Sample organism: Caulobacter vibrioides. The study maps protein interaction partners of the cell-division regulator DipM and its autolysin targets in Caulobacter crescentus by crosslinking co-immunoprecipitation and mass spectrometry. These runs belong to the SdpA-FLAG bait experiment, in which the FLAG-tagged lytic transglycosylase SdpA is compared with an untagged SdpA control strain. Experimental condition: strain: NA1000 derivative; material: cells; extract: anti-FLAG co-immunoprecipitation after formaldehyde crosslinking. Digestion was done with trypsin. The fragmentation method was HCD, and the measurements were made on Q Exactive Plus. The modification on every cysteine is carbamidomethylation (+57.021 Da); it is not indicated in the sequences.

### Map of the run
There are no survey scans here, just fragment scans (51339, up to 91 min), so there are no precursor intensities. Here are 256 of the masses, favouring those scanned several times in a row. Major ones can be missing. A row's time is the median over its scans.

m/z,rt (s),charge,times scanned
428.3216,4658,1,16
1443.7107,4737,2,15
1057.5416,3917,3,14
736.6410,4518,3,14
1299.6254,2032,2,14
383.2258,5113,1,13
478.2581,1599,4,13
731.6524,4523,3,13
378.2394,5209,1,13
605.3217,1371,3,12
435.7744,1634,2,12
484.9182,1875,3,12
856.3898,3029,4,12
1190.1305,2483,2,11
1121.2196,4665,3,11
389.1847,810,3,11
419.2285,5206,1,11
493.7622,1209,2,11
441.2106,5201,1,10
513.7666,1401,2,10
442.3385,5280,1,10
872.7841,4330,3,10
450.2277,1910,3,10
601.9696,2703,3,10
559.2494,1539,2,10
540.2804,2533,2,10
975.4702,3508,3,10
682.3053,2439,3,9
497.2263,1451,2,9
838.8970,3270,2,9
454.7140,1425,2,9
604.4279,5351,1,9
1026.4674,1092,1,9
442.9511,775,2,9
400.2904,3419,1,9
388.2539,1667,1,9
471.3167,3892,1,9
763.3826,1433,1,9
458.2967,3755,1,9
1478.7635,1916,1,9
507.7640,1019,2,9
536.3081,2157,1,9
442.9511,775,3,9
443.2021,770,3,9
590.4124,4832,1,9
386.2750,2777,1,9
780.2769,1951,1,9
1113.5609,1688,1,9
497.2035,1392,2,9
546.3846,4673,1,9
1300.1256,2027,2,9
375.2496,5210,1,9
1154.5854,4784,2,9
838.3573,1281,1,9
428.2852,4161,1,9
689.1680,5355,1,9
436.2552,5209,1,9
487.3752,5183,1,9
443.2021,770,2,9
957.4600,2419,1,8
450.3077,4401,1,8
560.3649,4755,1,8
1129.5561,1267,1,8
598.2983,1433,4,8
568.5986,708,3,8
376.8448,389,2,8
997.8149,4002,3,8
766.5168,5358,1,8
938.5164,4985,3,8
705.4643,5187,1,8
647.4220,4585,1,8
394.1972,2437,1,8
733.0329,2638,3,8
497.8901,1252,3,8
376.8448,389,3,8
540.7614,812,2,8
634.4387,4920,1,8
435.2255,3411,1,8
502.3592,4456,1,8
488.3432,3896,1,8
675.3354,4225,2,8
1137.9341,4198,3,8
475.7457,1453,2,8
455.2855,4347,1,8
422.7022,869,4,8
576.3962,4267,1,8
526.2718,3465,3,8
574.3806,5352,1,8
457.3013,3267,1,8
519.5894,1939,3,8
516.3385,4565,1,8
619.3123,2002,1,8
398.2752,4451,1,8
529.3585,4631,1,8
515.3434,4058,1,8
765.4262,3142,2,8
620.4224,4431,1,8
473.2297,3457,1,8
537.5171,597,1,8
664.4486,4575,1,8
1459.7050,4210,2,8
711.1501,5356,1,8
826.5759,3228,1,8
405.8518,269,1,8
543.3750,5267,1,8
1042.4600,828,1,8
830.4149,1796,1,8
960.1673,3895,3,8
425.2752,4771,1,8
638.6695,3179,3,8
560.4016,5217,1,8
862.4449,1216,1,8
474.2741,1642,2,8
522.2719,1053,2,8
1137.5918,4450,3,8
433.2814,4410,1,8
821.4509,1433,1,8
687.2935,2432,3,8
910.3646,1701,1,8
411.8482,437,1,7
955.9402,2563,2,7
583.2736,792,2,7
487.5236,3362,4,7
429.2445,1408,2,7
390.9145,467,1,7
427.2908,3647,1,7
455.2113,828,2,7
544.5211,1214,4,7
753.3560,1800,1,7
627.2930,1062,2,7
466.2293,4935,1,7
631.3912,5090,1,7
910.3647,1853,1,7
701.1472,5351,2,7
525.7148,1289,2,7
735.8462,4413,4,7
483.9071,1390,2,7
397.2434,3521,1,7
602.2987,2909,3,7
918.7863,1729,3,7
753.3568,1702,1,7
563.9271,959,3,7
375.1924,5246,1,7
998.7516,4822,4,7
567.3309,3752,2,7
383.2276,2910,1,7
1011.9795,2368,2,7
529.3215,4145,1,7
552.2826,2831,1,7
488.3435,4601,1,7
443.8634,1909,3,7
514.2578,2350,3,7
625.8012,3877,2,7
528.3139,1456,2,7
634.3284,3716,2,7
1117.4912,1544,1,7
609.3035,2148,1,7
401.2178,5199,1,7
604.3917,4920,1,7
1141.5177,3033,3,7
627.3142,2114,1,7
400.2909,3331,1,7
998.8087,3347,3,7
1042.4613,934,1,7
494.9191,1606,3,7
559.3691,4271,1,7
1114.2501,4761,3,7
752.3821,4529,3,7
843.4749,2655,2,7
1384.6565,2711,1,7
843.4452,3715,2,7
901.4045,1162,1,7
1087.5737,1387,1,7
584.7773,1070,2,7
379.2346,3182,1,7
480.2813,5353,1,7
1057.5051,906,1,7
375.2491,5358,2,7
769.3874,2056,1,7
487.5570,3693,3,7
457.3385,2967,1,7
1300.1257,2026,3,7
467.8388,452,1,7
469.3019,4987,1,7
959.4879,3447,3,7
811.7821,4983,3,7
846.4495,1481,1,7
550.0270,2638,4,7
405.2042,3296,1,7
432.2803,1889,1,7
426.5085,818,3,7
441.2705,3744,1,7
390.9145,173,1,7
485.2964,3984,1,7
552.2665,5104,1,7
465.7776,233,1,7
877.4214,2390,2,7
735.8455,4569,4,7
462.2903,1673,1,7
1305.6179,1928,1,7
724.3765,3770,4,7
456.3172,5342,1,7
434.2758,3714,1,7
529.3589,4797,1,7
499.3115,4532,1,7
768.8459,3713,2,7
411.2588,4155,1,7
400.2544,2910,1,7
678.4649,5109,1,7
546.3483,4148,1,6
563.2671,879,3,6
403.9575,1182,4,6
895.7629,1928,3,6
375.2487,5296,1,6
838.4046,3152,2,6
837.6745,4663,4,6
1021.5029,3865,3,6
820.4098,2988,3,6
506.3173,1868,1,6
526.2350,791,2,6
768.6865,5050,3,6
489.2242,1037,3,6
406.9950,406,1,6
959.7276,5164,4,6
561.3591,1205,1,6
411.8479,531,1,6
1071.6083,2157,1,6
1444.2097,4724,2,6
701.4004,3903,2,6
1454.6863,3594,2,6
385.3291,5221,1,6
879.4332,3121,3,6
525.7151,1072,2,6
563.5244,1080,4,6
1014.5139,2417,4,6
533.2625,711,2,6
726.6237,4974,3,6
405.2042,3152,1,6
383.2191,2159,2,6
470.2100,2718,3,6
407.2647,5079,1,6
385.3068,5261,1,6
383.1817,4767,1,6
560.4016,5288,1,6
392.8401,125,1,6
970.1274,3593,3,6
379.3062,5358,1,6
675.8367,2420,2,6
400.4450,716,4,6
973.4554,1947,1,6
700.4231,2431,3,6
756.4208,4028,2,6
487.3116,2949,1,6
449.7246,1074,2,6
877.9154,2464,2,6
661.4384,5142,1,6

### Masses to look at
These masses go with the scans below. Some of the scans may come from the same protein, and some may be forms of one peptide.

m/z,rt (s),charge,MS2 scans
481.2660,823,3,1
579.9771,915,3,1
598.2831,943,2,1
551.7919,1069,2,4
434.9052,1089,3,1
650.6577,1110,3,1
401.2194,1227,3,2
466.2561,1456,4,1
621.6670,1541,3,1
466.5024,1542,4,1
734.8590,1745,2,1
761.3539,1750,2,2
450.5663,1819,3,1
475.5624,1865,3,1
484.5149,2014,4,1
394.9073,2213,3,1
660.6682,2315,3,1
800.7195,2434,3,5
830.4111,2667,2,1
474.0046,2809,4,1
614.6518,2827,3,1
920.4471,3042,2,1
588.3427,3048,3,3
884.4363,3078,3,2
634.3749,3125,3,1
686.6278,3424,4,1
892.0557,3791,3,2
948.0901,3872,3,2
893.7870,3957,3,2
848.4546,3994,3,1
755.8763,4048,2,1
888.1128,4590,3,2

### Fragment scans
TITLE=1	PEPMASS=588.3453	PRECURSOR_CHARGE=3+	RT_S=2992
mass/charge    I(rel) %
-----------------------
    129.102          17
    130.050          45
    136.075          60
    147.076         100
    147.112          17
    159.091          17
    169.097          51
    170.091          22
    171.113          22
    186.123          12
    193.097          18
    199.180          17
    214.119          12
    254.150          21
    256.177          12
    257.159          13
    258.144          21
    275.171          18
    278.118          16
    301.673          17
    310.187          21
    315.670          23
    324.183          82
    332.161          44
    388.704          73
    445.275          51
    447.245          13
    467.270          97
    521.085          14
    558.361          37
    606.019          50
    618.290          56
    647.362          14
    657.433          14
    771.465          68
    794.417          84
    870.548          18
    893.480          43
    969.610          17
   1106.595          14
Peptide call: RVPNPTEVVNVLGIQK - very strong, 99%
Peaks accounted for: 129.102 -> y1-H2O; 147.112 -> y1; 171.113 -> LG internal; 186.123 -> VN-CO internal; 214.119 -> VN internal; 256.177 -> b2; 257.159 -> y2-H2O; 258.144 -> y2-NH3; 275.171 -> y2; 324.183 -> b6-H2O++; 388.704 -> b7-H2O++; 445.275 -> y4; 447.245 -> b8++; 467.270 -> b4; 558.361 -> y5; 647.362 -> b6-H2O; 657.433 -> y6; 771.465 -> y7; 794.417 -> b7; 870.548 -> y8; 893.480 -> b8; 969.610 -> y9; 1106.595 -> b10

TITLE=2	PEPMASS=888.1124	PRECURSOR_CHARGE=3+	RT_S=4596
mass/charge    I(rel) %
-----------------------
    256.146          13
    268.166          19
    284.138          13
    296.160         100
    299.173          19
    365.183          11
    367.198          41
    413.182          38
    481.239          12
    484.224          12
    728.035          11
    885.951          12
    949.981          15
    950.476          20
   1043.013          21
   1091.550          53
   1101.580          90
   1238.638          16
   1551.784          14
Peptide call: [Gln->pyro-Glu]-QALANPWEAFLEAHPVGSTVEGEVK - strong, 90%
Peaks accounted for: 256.146 -> PW-CO internal; 268.166 -> a3; 284.138 -> PW internal; 296.160 -> b3; 299.173 -> LAN internal; 367.198 -> b4; 413.182 -> PWE internal; 481.239 -> b5; 949.981 -> y18++; 950.476 -> y18++ 13C; 1043.013 -> y19++; 1091.550 -> y20++; 1101.580 -> y11; 1238.638 -> y12; 1551.784 -> y15

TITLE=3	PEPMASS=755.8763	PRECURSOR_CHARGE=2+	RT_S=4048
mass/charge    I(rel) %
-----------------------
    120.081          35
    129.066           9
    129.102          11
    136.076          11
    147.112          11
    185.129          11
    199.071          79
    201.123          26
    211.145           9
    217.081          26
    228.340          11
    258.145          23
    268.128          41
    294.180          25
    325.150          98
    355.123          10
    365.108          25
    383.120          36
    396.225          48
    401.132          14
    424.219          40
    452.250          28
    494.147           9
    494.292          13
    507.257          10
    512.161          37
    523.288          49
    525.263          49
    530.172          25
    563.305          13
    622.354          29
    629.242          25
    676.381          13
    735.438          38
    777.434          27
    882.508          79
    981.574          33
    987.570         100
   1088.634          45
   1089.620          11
Peptide call: [Gln->pyro-Glu]-QDSSEVFLVATGFK - very strong, 98%
Peaks accounted for: 120.081 -> imm F; 129.102 -> y1-H2O; 147.112 -> y1; 199.071 -> a2; 217.081 -> SE internal; 294.180 -> y2; 383.120 -> b4-H2O; 401.132 -> b4; 452.250 -> y4; 512.161 -> b5-H2O; 523.288 -> y5; 530.172 -> b5; 622.354 -> y6; 629.242 -> b6; 735.438 -> y7; 882.508 -> y8; 981.574 -> y9

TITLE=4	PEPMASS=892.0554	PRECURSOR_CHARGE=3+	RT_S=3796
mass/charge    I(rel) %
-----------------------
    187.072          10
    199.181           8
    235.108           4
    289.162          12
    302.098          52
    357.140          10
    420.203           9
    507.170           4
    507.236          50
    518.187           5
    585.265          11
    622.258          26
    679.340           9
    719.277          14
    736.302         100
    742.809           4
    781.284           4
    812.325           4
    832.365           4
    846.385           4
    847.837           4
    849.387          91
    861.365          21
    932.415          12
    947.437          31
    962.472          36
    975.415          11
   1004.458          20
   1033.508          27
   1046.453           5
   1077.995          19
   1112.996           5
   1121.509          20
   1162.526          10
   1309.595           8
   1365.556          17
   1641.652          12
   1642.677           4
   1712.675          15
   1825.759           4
Peptide call: ADDMSFNPTRDDFEALLNDSMGGR - very strong, 99%
Peaks accounted for: 187.072 -> b2; 235.108 -> SF internal; 289.162 -> y3; 302.098 -> b3; 420.203 -> y4; 507.170 -> DDFE internal; 507.236 -> y5; 585.265 -> PTRDD internal; 622.258 -> y6; 719.277 -> y7-NH3; 736.302 -> y7; 781.284 -> b7; 812.325 -> b14-H2O++; 832.365 -> y8-NH3; 847.837 -> b15-H2O++; 849.387 -> y8; 947.437 -> y17++; 962.472 -> y9; 1004.458 -> y18++; 1033.508 -> y10; 1077.995 -> y19++; 1112.996 -> y20-NH3++; 1121.509 -> y20++; 1309.595 -> y12; 1365.556 -> b12; 1641.652 -> b14; 1712.675 -> b15; 1825.759 -> b16

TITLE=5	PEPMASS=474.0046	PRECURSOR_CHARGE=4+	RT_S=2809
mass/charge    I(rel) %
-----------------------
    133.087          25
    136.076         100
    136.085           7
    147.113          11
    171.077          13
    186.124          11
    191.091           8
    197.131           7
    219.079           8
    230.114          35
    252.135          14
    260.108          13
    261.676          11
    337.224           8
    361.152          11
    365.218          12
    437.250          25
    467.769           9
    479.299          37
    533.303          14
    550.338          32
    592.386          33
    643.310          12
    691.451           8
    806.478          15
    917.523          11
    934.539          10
Peptide call: GKPPGLYDMQDVLGFKK - very strong, 99%
Peaks accounted for: 133.087 -> b3-H2O++; 136.076 -> imm Y; 147.113 -> y1; 186.124 -> b2; 252.135 -> PPG internal; 260.108 -> MQ internal; 365.218 -> PPGL internal; 437.250 -> b5; 467.769 -> y8++; 479.299 -> y4; 533.303 -> b6-NH3; 550.338 -> b6; 592.386 -> y5; 643.310 -> PPGLYD internal; 691.451 -> y6; 806.478 -> y7; 917.523 -> y8-NH3; 934.539 -> y8

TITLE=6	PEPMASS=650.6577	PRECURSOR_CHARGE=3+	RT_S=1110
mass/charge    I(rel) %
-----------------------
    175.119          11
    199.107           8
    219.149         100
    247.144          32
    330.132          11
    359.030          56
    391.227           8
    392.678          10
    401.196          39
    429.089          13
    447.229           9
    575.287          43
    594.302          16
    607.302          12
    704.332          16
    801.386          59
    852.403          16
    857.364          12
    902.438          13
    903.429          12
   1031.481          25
Peptide call: VFSEGTKAVETPEQANSR - strong, 90%
Peaks accounted for: 175.119 -> y1; 199.107 -> TP internal; 219.149 -> a2; 247.144 -> b2; 392.678 -> y7-NH3++; 401.196 -> y7++; 447.229 -> y4; 575.287 -> y5; 704.332 -> y6; 801.386 -> y7; 852.403 -> y16++; 902.438 -> y8; 1031.481 -> y9

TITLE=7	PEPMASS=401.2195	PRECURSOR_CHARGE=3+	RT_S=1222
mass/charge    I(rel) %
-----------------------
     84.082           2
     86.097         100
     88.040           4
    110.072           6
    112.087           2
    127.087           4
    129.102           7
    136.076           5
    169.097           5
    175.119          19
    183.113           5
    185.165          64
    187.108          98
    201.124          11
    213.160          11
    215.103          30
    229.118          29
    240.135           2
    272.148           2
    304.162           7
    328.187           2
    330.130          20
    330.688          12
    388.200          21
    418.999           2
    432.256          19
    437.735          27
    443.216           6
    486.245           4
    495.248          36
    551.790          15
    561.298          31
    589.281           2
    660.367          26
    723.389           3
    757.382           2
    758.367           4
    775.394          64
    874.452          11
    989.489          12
Peptide call: VLDVDVEKER - very strong, 99%
Peaks accounted for: 84.082 -> imm K-NH3; 86.097 -> imm L/I; 88.040 -> imm D; 112.087 -> imm R-NH3; 175.119 -> y1; 185.165 -> a2; 187.108 -> DV-CO internal; 201.124 -> LD-CO internal; 213.160 -> b2; 215.103 -> DV internal; 229.118 -> LD internal; 272.148 -> y4-H2O++; 304.162 -> y2; 328.187 -> b3; 330.130 -> DVD internal; 330.688 -> y5++; 388.200 -> y6++; 432.256 -> y3; 437.735 -> y7++; 443.216 -> LDVD internal; 486.245 -> y8-H2O++; 495.248 -> y8++; 551.790 -> y9++; 561.298 -> y4; 660.367 -> y5; 757.382 -> y6-H2O; 758.367 -> y6-NH3; 775.394 -> y6; 989.489 -> y8

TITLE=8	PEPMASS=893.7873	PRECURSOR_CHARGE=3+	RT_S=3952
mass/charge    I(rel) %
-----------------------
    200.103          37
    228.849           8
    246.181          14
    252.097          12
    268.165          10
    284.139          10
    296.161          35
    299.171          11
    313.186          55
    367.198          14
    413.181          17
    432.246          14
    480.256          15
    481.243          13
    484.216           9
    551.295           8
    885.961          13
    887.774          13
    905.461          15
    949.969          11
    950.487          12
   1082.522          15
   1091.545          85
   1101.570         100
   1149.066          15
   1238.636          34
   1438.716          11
Against scan 2, this peptide measures about 17.02 Da heavier. Recurring here: scan 2's y11, y12, y18++ and y20++. Moved by the same mass: scan 2's b3 to 313.186.
Peptide call: QALANPWEAFLEAHPVGSTVEGEVK - strong, 90%
Peaks accounted for: 200.103 -> b2; 246.181 -> y2; 284.139 -> PW internal; 296.161 -> b3-NH3; 299.171 -> LAN internal; 313.186 -> b3; 367.198 -> b4-NH3; 413.181 -> PWE internal; 432.246 -> y4; 480.256 -> b5-H2O; 481.243 -> b5-NH3; 484.216 -> PWEA internal; 551.295 -> y11++; 887.774 -> prec-H2O+++; 905.461 -> y9; 949.969 -> y18++; 1091.545 -> y20++; 1101.570 -> y11; 1238.636 -> y12; 1438.716 -> y14

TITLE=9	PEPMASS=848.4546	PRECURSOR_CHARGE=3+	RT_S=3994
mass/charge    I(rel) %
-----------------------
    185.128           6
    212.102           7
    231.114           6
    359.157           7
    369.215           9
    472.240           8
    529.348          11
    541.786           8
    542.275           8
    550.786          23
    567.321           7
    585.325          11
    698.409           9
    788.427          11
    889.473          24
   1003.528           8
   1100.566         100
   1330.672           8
Peptide call: IASAEILPTAVFTEPNTGSDLGALR - strong, 90%
Peaks accounted for: 185.128 -> b2; 212.102 -> PN internal; 359.157 -> ASAE internal; 369.215 -> PTAV internal; 472.240 -> b5; 529.348 -> y5; 541.786 -> y11-H2O++; 542.275 -> y11-NH3++; 550.786 -> y11++; 567.321 -> b6-H2O; 585.325 -> b6; 698.409 -> b7; 788.427 -> y8; 889.473 -> y9; 1003.528 -> y10; 1100.566 -> y11; 1330.672 -> y13

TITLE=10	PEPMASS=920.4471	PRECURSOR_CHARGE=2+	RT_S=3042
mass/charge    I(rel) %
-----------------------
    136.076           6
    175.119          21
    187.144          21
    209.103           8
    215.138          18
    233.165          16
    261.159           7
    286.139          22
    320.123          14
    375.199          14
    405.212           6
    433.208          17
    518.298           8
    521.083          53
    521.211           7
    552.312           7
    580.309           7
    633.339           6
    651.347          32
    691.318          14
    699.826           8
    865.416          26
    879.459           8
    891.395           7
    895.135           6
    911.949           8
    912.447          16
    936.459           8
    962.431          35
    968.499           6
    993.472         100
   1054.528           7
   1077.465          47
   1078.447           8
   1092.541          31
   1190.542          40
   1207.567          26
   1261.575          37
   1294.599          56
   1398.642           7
Peptide call: LFDGLSDVGASNAAFAER - very strong, 99%
Peaks accounted for: 175.119 -> y1; 233.165 -> a2; 261.159 -> b2; 286.139 -> DGL internal; 320.123 -> FDG internal; 375.199 -> y3; 405.212 -> a4; 433.208 -> b4; 865.416 -> y8; 936.459 -> y9; 993.472 -> y10; 1092.541 -> y11; 1190.542 -> y12-NH3; 1207.567 -> y12; 1294.599 -> y13

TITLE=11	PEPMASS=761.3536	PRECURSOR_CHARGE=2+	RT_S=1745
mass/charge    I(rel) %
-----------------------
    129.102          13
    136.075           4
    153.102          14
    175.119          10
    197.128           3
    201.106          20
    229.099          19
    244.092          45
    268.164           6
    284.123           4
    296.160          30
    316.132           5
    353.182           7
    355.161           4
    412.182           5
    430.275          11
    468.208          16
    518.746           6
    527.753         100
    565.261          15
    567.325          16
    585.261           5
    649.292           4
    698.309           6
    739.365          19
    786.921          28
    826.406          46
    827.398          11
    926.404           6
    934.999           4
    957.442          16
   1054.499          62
Peptide call: [Gln->pyro-Glu]-QLAGDPMSGDTYRK - very strong, 99%
Peaks accounted for: 129.102 -> y1-H2O; 136.075 -> imm Y; 197.128 -> a2; 201.106 -> PM-CO internal; 229.099 -> PM internal; 244.092 -> AGD internal; 268.164 -> a3; 296.160 -> b3; 316.132 -> PMS internal; 353.182 -> b4; 468.208 -> b5; 518.746 -> y9-H2O++; 527.753 -> y9++; 565.261 -> b6; 567.325 -> y4; 585.261 -> y10++; 649.292 -> y12++; 739.365 -> y6; 826.406 -> y7; 957.442 -> y8; 1054.499 -> y9

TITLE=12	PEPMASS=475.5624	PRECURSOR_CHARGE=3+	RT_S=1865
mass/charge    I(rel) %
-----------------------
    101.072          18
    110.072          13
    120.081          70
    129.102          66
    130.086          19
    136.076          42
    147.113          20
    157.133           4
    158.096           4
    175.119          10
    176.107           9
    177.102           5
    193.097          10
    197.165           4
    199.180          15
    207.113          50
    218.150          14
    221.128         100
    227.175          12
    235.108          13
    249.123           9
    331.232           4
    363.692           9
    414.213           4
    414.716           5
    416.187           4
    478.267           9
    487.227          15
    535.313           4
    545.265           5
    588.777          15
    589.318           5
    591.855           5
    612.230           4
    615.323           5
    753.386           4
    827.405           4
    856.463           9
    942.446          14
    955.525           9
Peptide call: TFSFDTHEELAK - very strong, 99%
Peaks accounted for: 110.072 -> imm H; 120.081 -> imm F; 129.102 -> y1-H2O; 130.086 -> y1-NH3; 147.113 -> y1; 207.113 -> FS-CO internal; 218.150 -> y2; 221.128 -> a2; 235.108 -> FS internal; 249.123 -> b2; 331.232 -> y3; 363.692 -> y6++; 414.213 -> y7++; 414.716 -> y7++ 13C; 545.265 -> y9++; 588.777 -> y10++; 589.318 -> y5; 942.446 -> y8

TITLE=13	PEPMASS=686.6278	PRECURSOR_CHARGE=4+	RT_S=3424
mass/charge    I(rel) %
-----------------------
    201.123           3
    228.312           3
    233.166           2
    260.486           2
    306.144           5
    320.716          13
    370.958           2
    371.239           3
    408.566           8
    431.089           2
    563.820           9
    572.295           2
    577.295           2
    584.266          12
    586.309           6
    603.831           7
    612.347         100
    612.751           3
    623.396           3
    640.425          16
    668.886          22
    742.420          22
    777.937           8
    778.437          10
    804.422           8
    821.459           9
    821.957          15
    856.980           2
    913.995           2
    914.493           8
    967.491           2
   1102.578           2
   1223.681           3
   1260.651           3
Peptide call: VKGGFTVDLGGASAFLPGSQVDIRPVR - strong, 90%
Peaks accounted for: 201.123 -> TV internal; 306.144 -> GFT internal; 320.716 -> y5++; 371.239 -> y3; 408.566 -> y11+++; 563.820 -> y10++; 584.266 -> PGSQVD internal; 586.309 -> b13-H2O++; 603.831 -> y11-NH3++; 612.347 -> y11++; 623.396 -> y5-NH3; 640.425 -> y5; 668.886 -> y12++; 742.420 -> y13++; 777.937 -> y14++; 778.437 -> y14++ 13C; 804.422 -> b8; 821.459 -> y15++; 821.957 -> y15++ 13C; 856.980 -> y16++; 913.995 -> y18++; 1102.578 -> b12; 1223.681 -> y11; 1260.651 -> b14

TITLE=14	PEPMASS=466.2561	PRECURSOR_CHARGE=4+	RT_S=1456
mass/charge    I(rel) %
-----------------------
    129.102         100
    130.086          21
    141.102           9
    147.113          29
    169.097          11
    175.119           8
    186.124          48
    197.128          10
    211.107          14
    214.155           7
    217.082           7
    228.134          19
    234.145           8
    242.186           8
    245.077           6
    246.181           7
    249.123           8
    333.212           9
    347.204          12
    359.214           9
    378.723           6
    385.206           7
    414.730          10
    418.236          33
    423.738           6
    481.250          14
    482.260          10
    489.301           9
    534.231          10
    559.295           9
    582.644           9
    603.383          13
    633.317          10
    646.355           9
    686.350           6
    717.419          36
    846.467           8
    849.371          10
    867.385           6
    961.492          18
Peptide call: VQLKEFGVDENGKATVK - very strong, 99%
Peaks accounted for: 129.102 -> y1-H2O; 130.086 -> y1-NH3; 147.113 -> y1; 211.107 -> b2-NH3; 228.134 -> b2; 246.181 -> y2; 359.214 -> y7++; 414.730 -> y8-H2O++; 423.738 -> y8++; 481.250 -> y9++; 559.295 -> y11++; 603.383 -> y6; 717.419 -> y7; 846.467 -> y8; 961.492 -> y9

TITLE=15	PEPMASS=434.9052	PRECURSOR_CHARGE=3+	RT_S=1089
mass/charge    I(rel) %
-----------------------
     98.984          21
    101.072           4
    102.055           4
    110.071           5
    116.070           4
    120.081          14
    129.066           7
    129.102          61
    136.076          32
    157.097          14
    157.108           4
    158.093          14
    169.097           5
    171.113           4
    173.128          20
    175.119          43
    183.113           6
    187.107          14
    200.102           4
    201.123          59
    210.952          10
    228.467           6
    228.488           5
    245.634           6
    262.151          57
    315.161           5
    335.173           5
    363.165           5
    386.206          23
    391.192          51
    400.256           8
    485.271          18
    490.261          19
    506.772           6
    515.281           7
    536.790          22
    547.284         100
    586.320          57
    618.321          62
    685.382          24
Peptide call: SLKADAVAGVESR - very strong, 99%
Peaks accounted for: 101.072 -> AG-CO internal; 102.055 -> imm E; 129.066 -> AG internal; 129.102 -> GV-CO internal; 157.097 -> GV internal; 157.108 -> y1-H2O; 158.093 -> y1-NH3; 171.113 -> AV internal; 173.128 -> a2; 175.119 -> y1; 183.113 -> b2-H2O; 201.123 -> b2; 245.634 -> y4++; 262.151 -> y2; 386.206 -> y8-NH3++; 391.192 -> y3; 400.256 -> b4; 490.261 -> y4; 515.281 -> b5; 547.284 -> y5; 586.320 -> b6; 618.321 -> y6; 685.382 -> b7

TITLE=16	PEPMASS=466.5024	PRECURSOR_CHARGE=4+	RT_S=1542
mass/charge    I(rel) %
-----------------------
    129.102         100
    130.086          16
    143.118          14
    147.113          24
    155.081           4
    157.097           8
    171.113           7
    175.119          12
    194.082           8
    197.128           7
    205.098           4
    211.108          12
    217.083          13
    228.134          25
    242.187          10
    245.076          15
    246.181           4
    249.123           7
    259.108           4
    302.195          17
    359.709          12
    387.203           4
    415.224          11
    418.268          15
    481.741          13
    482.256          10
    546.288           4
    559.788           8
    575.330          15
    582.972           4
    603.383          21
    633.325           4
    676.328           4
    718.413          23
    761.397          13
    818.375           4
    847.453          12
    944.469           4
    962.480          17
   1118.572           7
Relative to scan 14, this peptide measures about 0.99 Da heavier. Shared peaks include scan 14's b2, y1, y2 and y6. Moved by the same mass, divided by the ion's charge: scan 14's y7 to 718.413, y7++ to 359.709, y8 to 847.453, y9 to 962.480, y9++ to 481.741.
Peptide call: VQLKEFGVDEN[Deamidated]GKATVK - very strong, 99%
Peaks accounted for: 129.102 -> y1-H2O; 130.086 -> y1-NH3; 147.113 -> y1; 157.097 -> GV internal; 205.098 -> FG internal; 211.108 -> b2-NH3; 217.083 -> DE-CO internal; 228.134 -> b2; 242.187 -> LK internal; 245.076 -> DE internal; 246.181 -> y2; 302.195 -> y6++; 359.709 -> y7++; 415.224 -> y8-H2O++; 418.268 -> y4; 481.741 -> y9++; 559.788 -> y11++; 603.383 -> y6; 633.325 -> y12++; 718.413 -> y7; 847.453 -> y8; 944.469 -> y9-H2O; 962.480 -> y9; 1118.572 -> y11

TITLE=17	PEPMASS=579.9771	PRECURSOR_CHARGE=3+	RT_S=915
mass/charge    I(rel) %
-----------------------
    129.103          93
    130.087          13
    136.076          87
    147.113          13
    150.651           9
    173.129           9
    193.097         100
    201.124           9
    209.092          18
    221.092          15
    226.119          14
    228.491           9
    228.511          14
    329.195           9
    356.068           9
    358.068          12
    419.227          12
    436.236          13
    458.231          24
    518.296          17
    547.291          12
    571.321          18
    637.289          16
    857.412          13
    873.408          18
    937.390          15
Peptide call: TRAELKGDSYVVTGNK - strong, 90%
Peaks accounted for: 129.103 -> y1-H2O; 130.087 -> y1-NH3; 136.076 -> imm Y; 147.113 -> y1; 329.195 -> b3; 419.227 -> y4; 436.236 -> b8++; 458.231 -> b4; 518.296 -> y5; 571.321 -> b5

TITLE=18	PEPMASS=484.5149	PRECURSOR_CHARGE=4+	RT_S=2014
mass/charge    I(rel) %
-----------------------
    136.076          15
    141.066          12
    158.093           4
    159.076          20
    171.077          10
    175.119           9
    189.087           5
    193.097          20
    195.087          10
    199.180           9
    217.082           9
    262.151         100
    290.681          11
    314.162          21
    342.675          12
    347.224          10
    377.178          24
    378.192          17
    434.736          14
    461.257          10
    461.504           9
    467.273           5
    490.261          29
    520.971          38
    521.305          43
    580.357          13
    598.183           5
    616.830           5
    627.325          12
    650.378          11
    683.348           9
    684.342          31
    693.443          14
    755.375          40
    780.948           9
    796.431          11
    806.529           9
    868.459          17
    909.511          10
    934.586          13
Peptide call: GTTDPNRVIIIAGHIDSR - very strong, 99%
Peaks accounted for: 141.066 -> b2-H2O; 158.093 -> y1-NH3; 159.076 -> b2; 175.119 -> y1; 189.087 -> TD-CO internal; 195.087 -> GH internal; 217.082 -> TD internal; 262.151 -> y2; 314.162 -> y5++; 342.675 -> y6++; 377.178 -> y3; 378.192 -> y7++; 434.736 -> y8++; 467.273 -> PNRV internal; 490.261 -> y4; 520.971 -> y14+++; 521.305 -> y14+++ 13C; 580.357 -> PNRVI internal; 627.325 -> y5; 684.342 -> y6; 693.443 -> PNRVII internal; 755.375 -> y7; 780.948 -> y14++; 868.459 -> y8

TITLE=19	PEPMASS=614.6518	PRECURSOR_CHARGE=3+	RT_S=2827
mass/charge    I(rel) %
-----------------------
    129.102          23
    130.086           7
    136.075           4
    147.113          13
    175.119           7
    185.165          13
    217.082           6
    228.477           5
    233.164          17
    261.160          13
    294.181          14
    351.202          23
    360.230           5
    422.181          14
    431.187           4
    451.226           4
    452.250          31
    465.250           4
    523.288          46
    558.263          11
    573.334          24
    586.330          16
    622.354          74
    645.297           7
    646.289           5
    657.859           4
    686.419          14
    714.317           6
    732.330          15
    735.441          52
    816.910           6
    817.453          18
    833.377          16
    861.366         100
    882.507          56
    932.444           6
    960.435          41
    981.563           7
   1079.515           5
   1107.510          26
Compared with scan 3, this peptide measures about 331.20 Da heavier. Shared peaks include scan 3's y1, y2, y4, y5, y6, y7, y8 and y9. Shifted by that mass: scan 3's b4 to 732.330 (b7 here), b5 to 861.366 (b8 here), b6 to 960.435 (b9 here).
Peptide call: ASRQDSSEVFLVATGFK - very strong, 99%
Peaks accounted for: 129.102 -> y1-H2O; 130.086 -> y1-NH3; 147.113 -> y1; 217.082 -> SE internal; 233.164 -> FL-CO internal; 261.160 -> FL internal; 294.181 -> y2; 351.202 -> y3; 360.230 -> VFL internal; 422.181 -> b8-H2O++; 431.187 -> b8++; 452.250 -> y4; 523.288 -> y5; 558.263 -> b5; 622.354 -> y6; 645.297 -> b6; 714.317 -> b7-H2O; 732.330 -> b7; 735.441 -> y7; 833.377 -> a8; 861.366 -> b8; 882.507 -> y8; 932.444 -> a9; 960.435 -> b9; 981.563 -> y9; 1079.515 -> a10; 1107.510 -> b10

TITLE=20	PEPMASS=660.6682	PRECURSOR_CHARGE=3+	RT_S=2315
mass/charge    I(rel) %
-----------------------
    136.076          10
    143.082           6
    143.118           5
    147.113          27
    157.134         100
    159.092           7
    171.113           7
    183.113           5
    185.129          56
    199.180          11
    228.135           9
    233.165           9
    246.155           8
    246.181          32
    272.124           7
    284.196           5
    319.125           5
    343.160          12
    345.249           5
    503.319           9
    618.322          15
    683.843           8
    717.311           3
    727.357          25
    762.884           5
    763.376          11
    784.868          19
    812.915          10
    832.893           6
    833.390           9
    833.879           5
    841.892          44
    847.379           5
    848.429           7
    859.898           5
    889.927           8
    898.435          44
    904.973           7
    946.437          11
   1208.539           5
Peptide call: ALLNDSMGGRDFAEGTVVK - very strong, 99%
Peaks accounted for: 147.113 -> y1; 157.134 -> a2; 185.129 -> b2; 228.135 -> LN internal; 246.181 -> y2; 343.160 -> LND internal; 345.249 -> y3; 503.319 -> y5; 618.322 -> y12++; 683.843 -> y13++; 727.357 -> y14++; 784.868 -> y15++; 832.893 -> y16-H2O++; 833.390 -> y16-H2O++ 13C; 841.892 -> y16++; 889.927 -> y17-NH3++; 898.435 -> y17++

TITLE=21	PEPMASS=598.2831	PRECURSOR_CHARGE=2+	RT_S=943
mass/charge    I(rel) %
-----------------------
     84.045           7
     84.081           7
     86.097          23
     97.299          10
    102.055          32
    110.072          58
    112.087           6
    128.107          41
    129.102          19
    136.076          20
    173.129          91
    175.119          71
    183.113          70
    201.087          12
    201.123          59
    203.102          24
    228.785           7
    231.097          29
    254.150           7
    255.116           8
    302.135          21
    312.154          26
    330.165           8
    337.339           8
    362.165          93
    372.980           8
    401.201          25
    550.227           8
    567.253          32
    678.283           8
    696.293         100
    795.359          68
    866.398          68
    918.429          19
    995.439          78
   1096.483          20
Peptide call: VTEAVENYDR - very strong, 99%
Peaks accounted for: 84.045 -> imm E-H2O; 102.055 -> imm E; 112.087 -> imm R-NH3; 136.076 -> imm Y; 173.129 -> a2; 175.119 -> y1; 183.113 -> b2-H2O; 201.087 -> EA internal; 201.123 -> b2; 203.102 -> TE-CO internal; 231.097 -> TE internal; 302.135 -> TEA internal; 312.154 -> b3-H2O; 330.165 -> b3; 401.201 -> b4; 550.227 -> y4-NH3; 567.253 -> y4; 678.283 -> y5-H2O; 696.293 -> y5; 795.359 -> y6; 866.398 -> y7; 995.439 -> y8; 1096.483 -> y9

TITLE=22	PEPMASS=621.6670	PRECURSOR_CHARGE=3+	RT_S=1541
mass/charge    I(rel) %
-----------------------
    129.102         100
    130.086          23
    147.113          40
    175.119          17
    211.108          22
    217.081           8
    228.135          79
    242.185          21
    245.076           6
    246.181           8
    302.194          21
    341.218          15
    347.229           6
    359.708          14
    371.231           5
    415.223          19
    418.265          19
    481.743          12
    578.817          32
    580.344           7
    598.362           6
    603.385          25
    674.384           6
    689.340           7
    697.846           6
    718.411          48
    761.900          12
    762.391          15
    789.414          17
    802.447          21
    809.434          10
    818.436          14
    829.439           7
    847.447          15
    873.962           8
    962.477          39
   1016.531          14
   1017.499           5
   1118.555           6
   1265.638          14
Same neutral mass as scan 16, at another charge and at about the same time. Shared peaks include scan 16's y6, y6++, y7, y7++, y8, y9, y9++ and y11.
Peptide call: VQLKEFGVDEN[Deamidated]GKATVK - very strong, 99%
Peaks accounted for: 129.102 -> y1-H2O; 130.086 -> y1-NH3; 147.113 -> y1; 211.108 -> b2-NH3; 217.081 -> DE-CO internal; 228.135 -> b2; 242.185 -> LK internal; 245.076 -> DE internal; 246.181 -> y2; 302.194 -> y6++; 341.218 -> b3; 347.229 -> y3; 359.708 -> y7++; 371.231 -> LKE internal; 415.223 -> y8-H2O++; 418.265 -> y4; 481.743 -> y9++; 580.344 -> b5-H2O; 598.362 -> b5; 603.385 -> y6; 689.340 -> y13-NH3++; 697.846 -> y13++; 718.411 -> y7; 761.900 -> y14++; 802.447 -> b7; 809.434 -> y15-H2O++; 818.436 -> y15++; 829.439 -> y8-H2O; 847.447 -> y8; 873.962 -> y16-NH3++; 962.477 -> y9; 1016.531 -> b9; 1118.555 -> y11; 1265.638 -> y12

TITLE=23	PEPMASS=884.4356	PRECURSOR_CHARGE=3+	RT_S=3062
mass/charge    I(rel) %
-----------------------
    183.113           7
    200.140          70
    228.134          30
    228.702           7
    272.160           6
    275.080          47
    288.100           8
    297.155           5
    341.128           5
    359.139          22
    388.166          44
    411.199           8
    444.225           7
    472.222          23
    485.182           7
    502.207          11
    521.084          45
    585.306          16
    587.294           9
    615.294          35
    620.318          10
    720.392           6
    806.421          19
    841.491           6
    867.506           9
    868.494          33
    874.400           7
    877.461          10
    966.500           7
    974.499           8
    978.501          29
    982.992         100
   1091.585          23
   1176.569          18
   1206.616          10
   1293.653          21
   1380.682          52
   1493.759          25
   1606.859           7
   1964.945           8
Peptide call: no peptide assigned

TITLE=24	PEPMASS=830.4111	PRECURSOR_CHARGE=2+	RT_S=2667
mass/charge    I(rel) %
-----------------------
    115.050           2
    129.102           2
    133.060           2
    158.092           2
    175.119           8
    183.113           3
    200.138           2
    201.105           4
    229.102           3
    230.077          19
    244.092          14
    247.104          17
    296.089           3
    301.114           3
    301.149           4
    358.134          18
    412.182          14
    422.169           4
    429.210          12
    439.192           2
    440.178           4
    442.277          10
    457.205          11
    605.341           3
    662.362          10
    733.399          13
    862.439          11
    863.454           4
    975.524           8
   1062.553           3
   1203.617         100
Peptide call: GGDQVPMLEAGYPAVR - very strong, 99%
Peaks accounted for: 115.050 -> b2; 158.092 -> y1-NH3; 175.119 -> y1; 201.105 -> PM-CO internal; 229.102 -> PM internal; 230.077 -> b3; 244.092 -> DQ internal; 301.114 -> GDQ internal; 358.134 -> b4; 429.210 -> a5; 439.192 -> b5-H2O; 440.178 -> b5-NH3; 442.277 -> y4; 457.205 -> b5; 605.341 -> y5; 662.362 -> y6; 733.399 -> y7; 862.439 -> y8; 975.524 -> y9; 1203.617 -> y11

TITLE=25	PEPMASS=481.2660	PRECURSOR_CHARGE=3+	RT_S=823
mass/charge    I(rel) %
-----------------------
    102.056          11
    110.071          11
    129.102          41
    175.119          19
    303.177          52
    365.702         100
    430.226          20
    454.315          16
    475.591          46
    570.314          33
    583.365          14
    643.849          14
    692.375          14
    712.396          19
Peptide call: RAILEEARAEQR - strong, 90%
Peaks accounted for: 102.056 -> imm E; 175.119 -> y1; 303.177 -> y2; 365.702 -> y6++; 430.226 -> y7++; 454.315 -> b4; 475.591 -> prec-NH3+++; 570.314 -> b10++; 583.365 -> b5; 712.396 -> b6

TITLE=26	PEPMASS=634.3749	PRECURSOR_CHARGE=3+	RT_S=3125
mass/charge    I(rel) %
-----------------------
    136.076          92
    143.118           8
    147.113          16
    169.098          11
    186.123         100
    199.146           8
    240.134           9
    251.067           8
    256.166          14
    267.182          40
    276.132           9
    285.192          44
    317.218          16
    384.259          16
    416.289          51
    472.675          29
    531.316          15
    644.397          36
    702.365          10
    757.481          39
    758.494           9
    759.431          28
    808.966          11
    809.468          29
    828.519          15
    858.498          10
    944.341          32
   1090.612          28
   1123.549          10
Peptide call: GKVVGIEKDFAIIDVGLK - very strong, 99%
Peaks accounted for: 147.113 -> y1; 169.098 -> b2-NH3; 186.123 -> b2; 199.146 -> VV internal; 256.166 -> VVG internal; 267.182 -> b3-H2O; 285.192 -> b3; 317.218 -> y3; 384.259 -> b4; 416.289 -> y4; 531.316 -> y5; 644.397 -> y6; 757.481 -> y7; 759.431 -> y14++; 808.966 -> y15++; 828.519 -> y8; 858.498 -> y16++; 1090.612 -> y10

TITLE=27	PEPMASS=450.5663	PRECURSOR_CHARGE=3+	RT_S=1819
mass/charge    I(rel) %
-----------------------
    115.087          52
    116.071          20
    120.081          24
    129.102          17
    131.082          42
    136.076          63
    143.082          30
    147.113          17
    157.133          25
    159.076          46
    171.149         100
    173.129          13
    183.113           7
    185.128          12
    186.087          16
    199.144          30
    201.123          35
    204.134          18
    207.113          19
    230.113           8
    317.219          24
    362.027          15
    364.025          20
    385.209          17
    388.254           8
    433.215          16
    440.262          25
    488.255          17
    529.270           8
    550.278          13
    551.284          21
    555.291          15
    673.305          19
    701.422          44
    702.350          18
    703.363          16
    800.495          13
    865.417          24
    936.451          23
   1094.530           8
Peptide call: AAISAAYFDHGVK - very strong, 99%
Peaks accounted for: 115.087 -> a2; 120.081 -> imm F; 129.102 -> y1-H2O; 136.076 -> imm Y; 143.082 -> b2; 147.113 -> y1; 230.113 -> SAA internal; 433.215 -> y7++; 440.262 -> y4; 555.291 -> y5; 702.350 -> y6; 865.417 -> y7; 936.451 -> y8; 1094.530 -> y10

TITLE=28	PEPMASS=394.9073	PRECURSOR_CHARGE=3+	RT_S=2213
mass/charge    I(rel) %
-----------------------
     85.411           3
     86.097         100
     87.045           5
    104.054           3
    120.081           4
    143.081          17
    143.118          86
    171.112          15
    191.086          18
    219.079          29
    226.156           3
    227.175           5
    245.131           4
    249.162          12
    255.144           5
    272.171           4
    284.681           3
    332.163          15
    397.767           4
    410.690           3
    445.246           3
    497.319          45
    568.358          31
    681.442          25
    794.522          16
Peptide call: GLSMLLAPKPR - very strong, 99%
Peaks accounted for: 86.097 -> imm L/I; 104.054 -> imm M; 143.118 -> a2; 171.112 -> b2; 191.086 -> SM-CO internal; 219.079 -> SM internal; 226.156 -> PK internal; 227.175 -> LL internal; 245.131 -> ML internal; 249.162 -> y4++; 255.144 -> y2-NH3; 272.171 -> y2; 284.681 -> y5++; 332.163 -> LSM internal; 397.767 -> y7++; 445.246 -> LSML internal; 497.319 -> y4; 568.358 -> y5; 681.442 -> y6; 794.522 -> y7

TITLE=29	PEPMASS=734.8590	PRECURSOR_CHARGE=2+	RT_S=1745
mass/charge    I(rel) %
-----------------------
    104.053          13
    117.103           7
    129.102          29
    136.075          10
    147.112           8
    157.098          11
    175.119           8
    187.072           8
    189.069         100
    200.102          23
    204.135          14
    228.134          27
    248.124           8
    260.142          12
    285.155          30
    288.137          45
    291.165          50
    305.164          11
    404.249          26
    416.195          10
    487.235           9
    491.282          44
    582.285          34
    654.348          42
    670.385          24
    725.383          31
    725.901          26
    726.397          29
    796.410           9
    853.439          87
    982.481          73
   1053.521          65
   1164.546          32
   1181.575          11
Peptide call: MGVQAEGAAYSLSGK - very strong, 99%
Peaks accounted for: 104.053 -> imm M; 129.102 -> y1-H2O; 136.075 -> imm Y; 147.112 -> y1; 157.098 -> GV internal; 187.072 -> EG internal; 189.069 -> b2; 200.102 -> QA internal; 204.135 -> y2; 228.134 -> VQ internal; 260.142 -> a3; 285.155 -> GVQ internal; 288.137 -> b3; 291.165 -> y3; 404.249 -> y4; 416.195 -> b4; 487.235 -> b5; 491.282 -> y5; 582.285 -> y12-H2O++; 654.348 -> y6; 725.383 -> y7; 796.410 -> y8; 853.439 -> y9; 982.481 -> y10; 1053.521 -> y11; 1164.546 -> y12-NH3; 1181.575 -> y12

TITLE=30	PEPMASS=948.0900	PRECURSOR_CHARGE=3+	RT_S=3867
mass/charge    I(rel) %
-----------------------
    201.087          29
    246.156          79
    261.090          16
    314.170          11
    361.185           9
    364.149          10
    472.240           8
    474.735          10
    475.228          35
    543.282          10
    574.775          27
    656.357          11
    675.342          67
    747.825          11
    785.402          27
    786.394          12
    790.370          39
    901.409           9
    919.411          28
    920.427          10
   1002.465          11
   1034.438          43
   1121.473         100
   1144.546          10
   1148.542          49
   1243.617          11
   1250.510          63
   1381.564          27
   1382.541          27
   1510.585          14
Peptide call: DLKDALEYAELAEMESDEDSLNDAR - very strong, 99%
Peaks accounted for: 201.087 -> AE internal; 246.156 -> y2; 261.090 -> EM internal; 314.170 -> ALE internal; 361.185 -> y3; 364.149 -> EYA internal; 472.240 -> b4; 474.735 -> b8++; 475.228 -> y4; 543.282 -> b5; 574.775 -> b10++; 656.357 -> b6; 675.342 -> y6; 785.402 -> b7; 790.370 -> y7; 901.409 -> y8-H2O; 919.411 -> y8; 1002.465 -> b9-NH3; 1034.438 -> y9; 1121.473 -> y10; 1148.542 -> b10; 1243.617 -> b11-H2O; 1250.510 -> y11; 1381.564 -> y12; 1510.585 -> y13

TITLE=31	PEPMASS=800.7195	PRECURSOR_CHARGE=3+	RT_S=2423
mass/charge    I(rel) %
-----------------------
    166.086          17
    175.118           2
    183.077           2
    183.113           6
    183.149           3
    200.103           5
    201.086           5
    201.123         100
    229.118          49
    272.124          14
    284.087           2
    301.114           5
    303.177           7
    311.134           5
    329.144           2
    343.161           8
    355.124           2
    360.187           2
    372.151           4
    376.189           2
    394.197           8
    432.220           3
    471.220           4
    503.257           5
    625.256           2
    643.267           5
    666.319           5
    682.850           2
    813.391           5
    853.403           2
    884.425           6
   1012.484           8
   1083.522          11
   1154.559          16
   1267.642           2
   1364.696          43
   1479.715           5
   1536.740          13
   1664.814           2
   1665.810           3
Peptide call: unknown

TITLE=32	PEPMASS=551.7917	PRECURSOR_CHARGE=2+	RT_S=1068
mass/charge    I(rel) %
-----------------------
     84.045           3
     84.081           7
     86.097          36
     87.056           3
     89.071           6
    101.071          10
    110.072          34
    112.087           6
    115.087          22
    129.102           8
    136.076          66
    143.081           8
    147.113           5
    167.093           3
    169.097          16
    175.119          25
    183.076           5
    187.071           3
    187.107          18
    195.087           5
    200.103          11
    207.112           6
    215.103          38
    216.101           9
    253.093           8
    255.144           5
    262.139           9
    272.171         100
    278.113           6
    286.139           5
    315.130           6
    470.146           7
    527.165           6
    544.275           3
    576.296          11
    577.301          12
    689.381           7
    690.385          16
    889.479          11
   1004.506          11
Peptide call: VDAQITNVDK - very strong, 99%
Peaks accounted for: 84.045 -> imm Q-NH3; 84.081 -> imm K-NH3; 86.097 -> imm L/I; 87.056 -> imm N; 101.071 -> imm Q; 129.102 -> y1-H2O; 147.113 -> y1; 187.107 -> a2; 215.103 -> b2; 262.139 -> y2; 286.139 -> b3; 315.130 -> DAQ internal; 576.296 -> y5; 689.381 -> y6

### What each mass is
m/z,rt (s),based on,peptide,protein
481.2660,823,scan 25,RAILEEARAEQR,30S ribosomal protein S1 (A0A0H3CCW5)
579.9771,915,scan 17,TRAELKGDSYVVTGNK,Acyl-CoA dehydrogenase (A0A0H3CAZ0)
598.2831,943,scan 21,VTEAVENYDR,M28 Zn-Peptidase (A0A0H3C4Z2)
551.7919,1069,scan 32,VDAQITNVDK,30S ribosomal protein S1 (A0A0H3CCW5)
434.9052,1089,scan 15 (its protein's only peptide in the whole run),SLKADAVAGVESR,Aminobenzoyl-glutamate utilization protein B (A0A0H3C7W5) (rests on one peptide)
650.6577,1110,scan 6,VFSEGTKAVETPEQANSR,M28 Zn-Peptidase (A0A0H3C4Z2)
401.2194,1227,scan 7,VLDVDVEKER,30S ribosomal protein S1 (A0A0H3CCW5)
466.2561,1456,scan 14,VQLKEFGVDENGKATVK,30S ribosomal protein S1 (A0A0H3CCW5)
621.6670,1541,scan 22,VQLKEFGVDEN[Deamidated]GKATVK,30S ribosomal protein S1 (A0A0H3CCW5)
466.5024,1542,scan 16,VQLKEFGVDEN[Deamidated]GKATVK,30S ribosomal protein S1 (A0A0H3CCW5)
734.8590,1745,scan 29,MGVQAEGAAYSLSGK,ornithine decarboxylase (A0A0H3C6N1)
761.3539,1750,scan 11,[Gln->pyro-Glu]-QLAGDPMSGDTYRK,30S ribosomal protein S1 (A0A0H3CCW5)
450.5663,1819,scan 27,AAISAAYFDHGVK,ornithine decarboxylase (A0A0H3C6N1)
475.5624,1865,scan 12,TFSFDTHEELAK,ornithine decarboxylase (A0A0H3C6N1)
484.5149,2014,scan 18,GTTDPNRVIIIAGHIDSR,M28 Zn-Peptidase (A0A0H3C4Z2)
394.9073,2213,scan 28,GLSMLLAPKPR,Acyl-CoA dehydrogenase (A0A0H3CAZ0)
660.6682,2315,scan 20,ALLNDSMGGRDFAEGTVVK,30S ribosomal protein S1 (A0A0H3CCW5)
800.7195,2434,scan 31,unassigned,-
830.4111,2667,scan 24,GGDQVPMLEAGYPAVR,M28 Zn-Peptidase (A0A0H3C4Z2)
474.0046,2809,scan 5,GKPPGLYDMQDVLGFKK,dapB
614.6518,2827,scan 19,ASRQDSSEVFLVATGFK,rlmE
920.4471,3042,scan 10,LFDGLSDVGASNAAFAER,cheD
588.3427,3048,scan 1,RVPNPTEVVNVLGIQK,M28 Zn-Peptidase (A0A0H3C4Z2)
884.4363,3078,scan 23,unassigned,-
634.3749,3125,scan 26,GKVVGIEKDFAIIDVGLK,30S ribosomal protein S1 (A0A0H3CCW5)
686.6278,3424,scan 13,VKGGFTVDLGGASAFLPGSQVDIRPVR,30S ribosomal protein S1 (A0A0H3CCW5)
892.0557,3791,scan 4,ADDMSFNPTRDDFEALLNDSMGGR,30S ribosomal protein S1 (A0A0H3CCW5)
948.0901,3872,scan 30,DLKDALEYAELAEMESDEDSLNDAR,prfB
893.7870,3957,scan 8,QALANPWEAFLEAHPVGSTVEGEVK,30S ribosomal protein S1 (A0A0H3CCW5)
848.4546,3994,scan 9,IASAEILPTAVFTEPNTGSDLGALR,Acyl-CoA dehydrogenase (A0A0H3CAZ0)
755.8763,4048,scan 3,[Gln->pyro-Glu]-QDSSEVFLVATGFK,rlmE
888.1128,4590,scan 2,[Gln->pyro-Glu]-QALANPWEAFLEAHPVGSTVEGEVK,30S ribosomal protein S1 (A0A0H3CCW5)

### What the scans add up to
- Scans 1, 6, 18, 21 and 24: 5 peptides of M28 Zn-Peptidase (CCNA_00933, A0A0H3C4Z2). These scans cover residues 111-144, 239-256 and 299-324 of its 468 residues.
- Scans 2, 4, 7, 8, 11, 13, 14, 16, 20, 22, 25, 26 and 32: 10 peptides of 30S ribosomal protein S1 (CCNA_03702, A0A0H3CCW5). These scans cover residues 2-52, 57-73, 126-152, 181-192, 358-382, 429-438, 445-458 and 512-521 of its 569 residues.
- Scans 3 and 19: 2 peptides of Ribosomal RNA large subunit methyltransferase E (rlmE, Q9A7V4). These scans cover residues 208-224 of its 226 residues.
- Scans 9, 17 and 28: 3 peptides of Acyl-CoA dehydrogenase (CCNA_03184, A0A0H3CAZ0). These scans cover residues 286-326 and 353-363 of its 564 residues.
- Scans 12, 27 and 29: 3 peptides of ornithine decarboxylase (CCNA_00365, A0A0H3C6N1). These scans cover residues 97-121 and 138-152 of its 419 residues.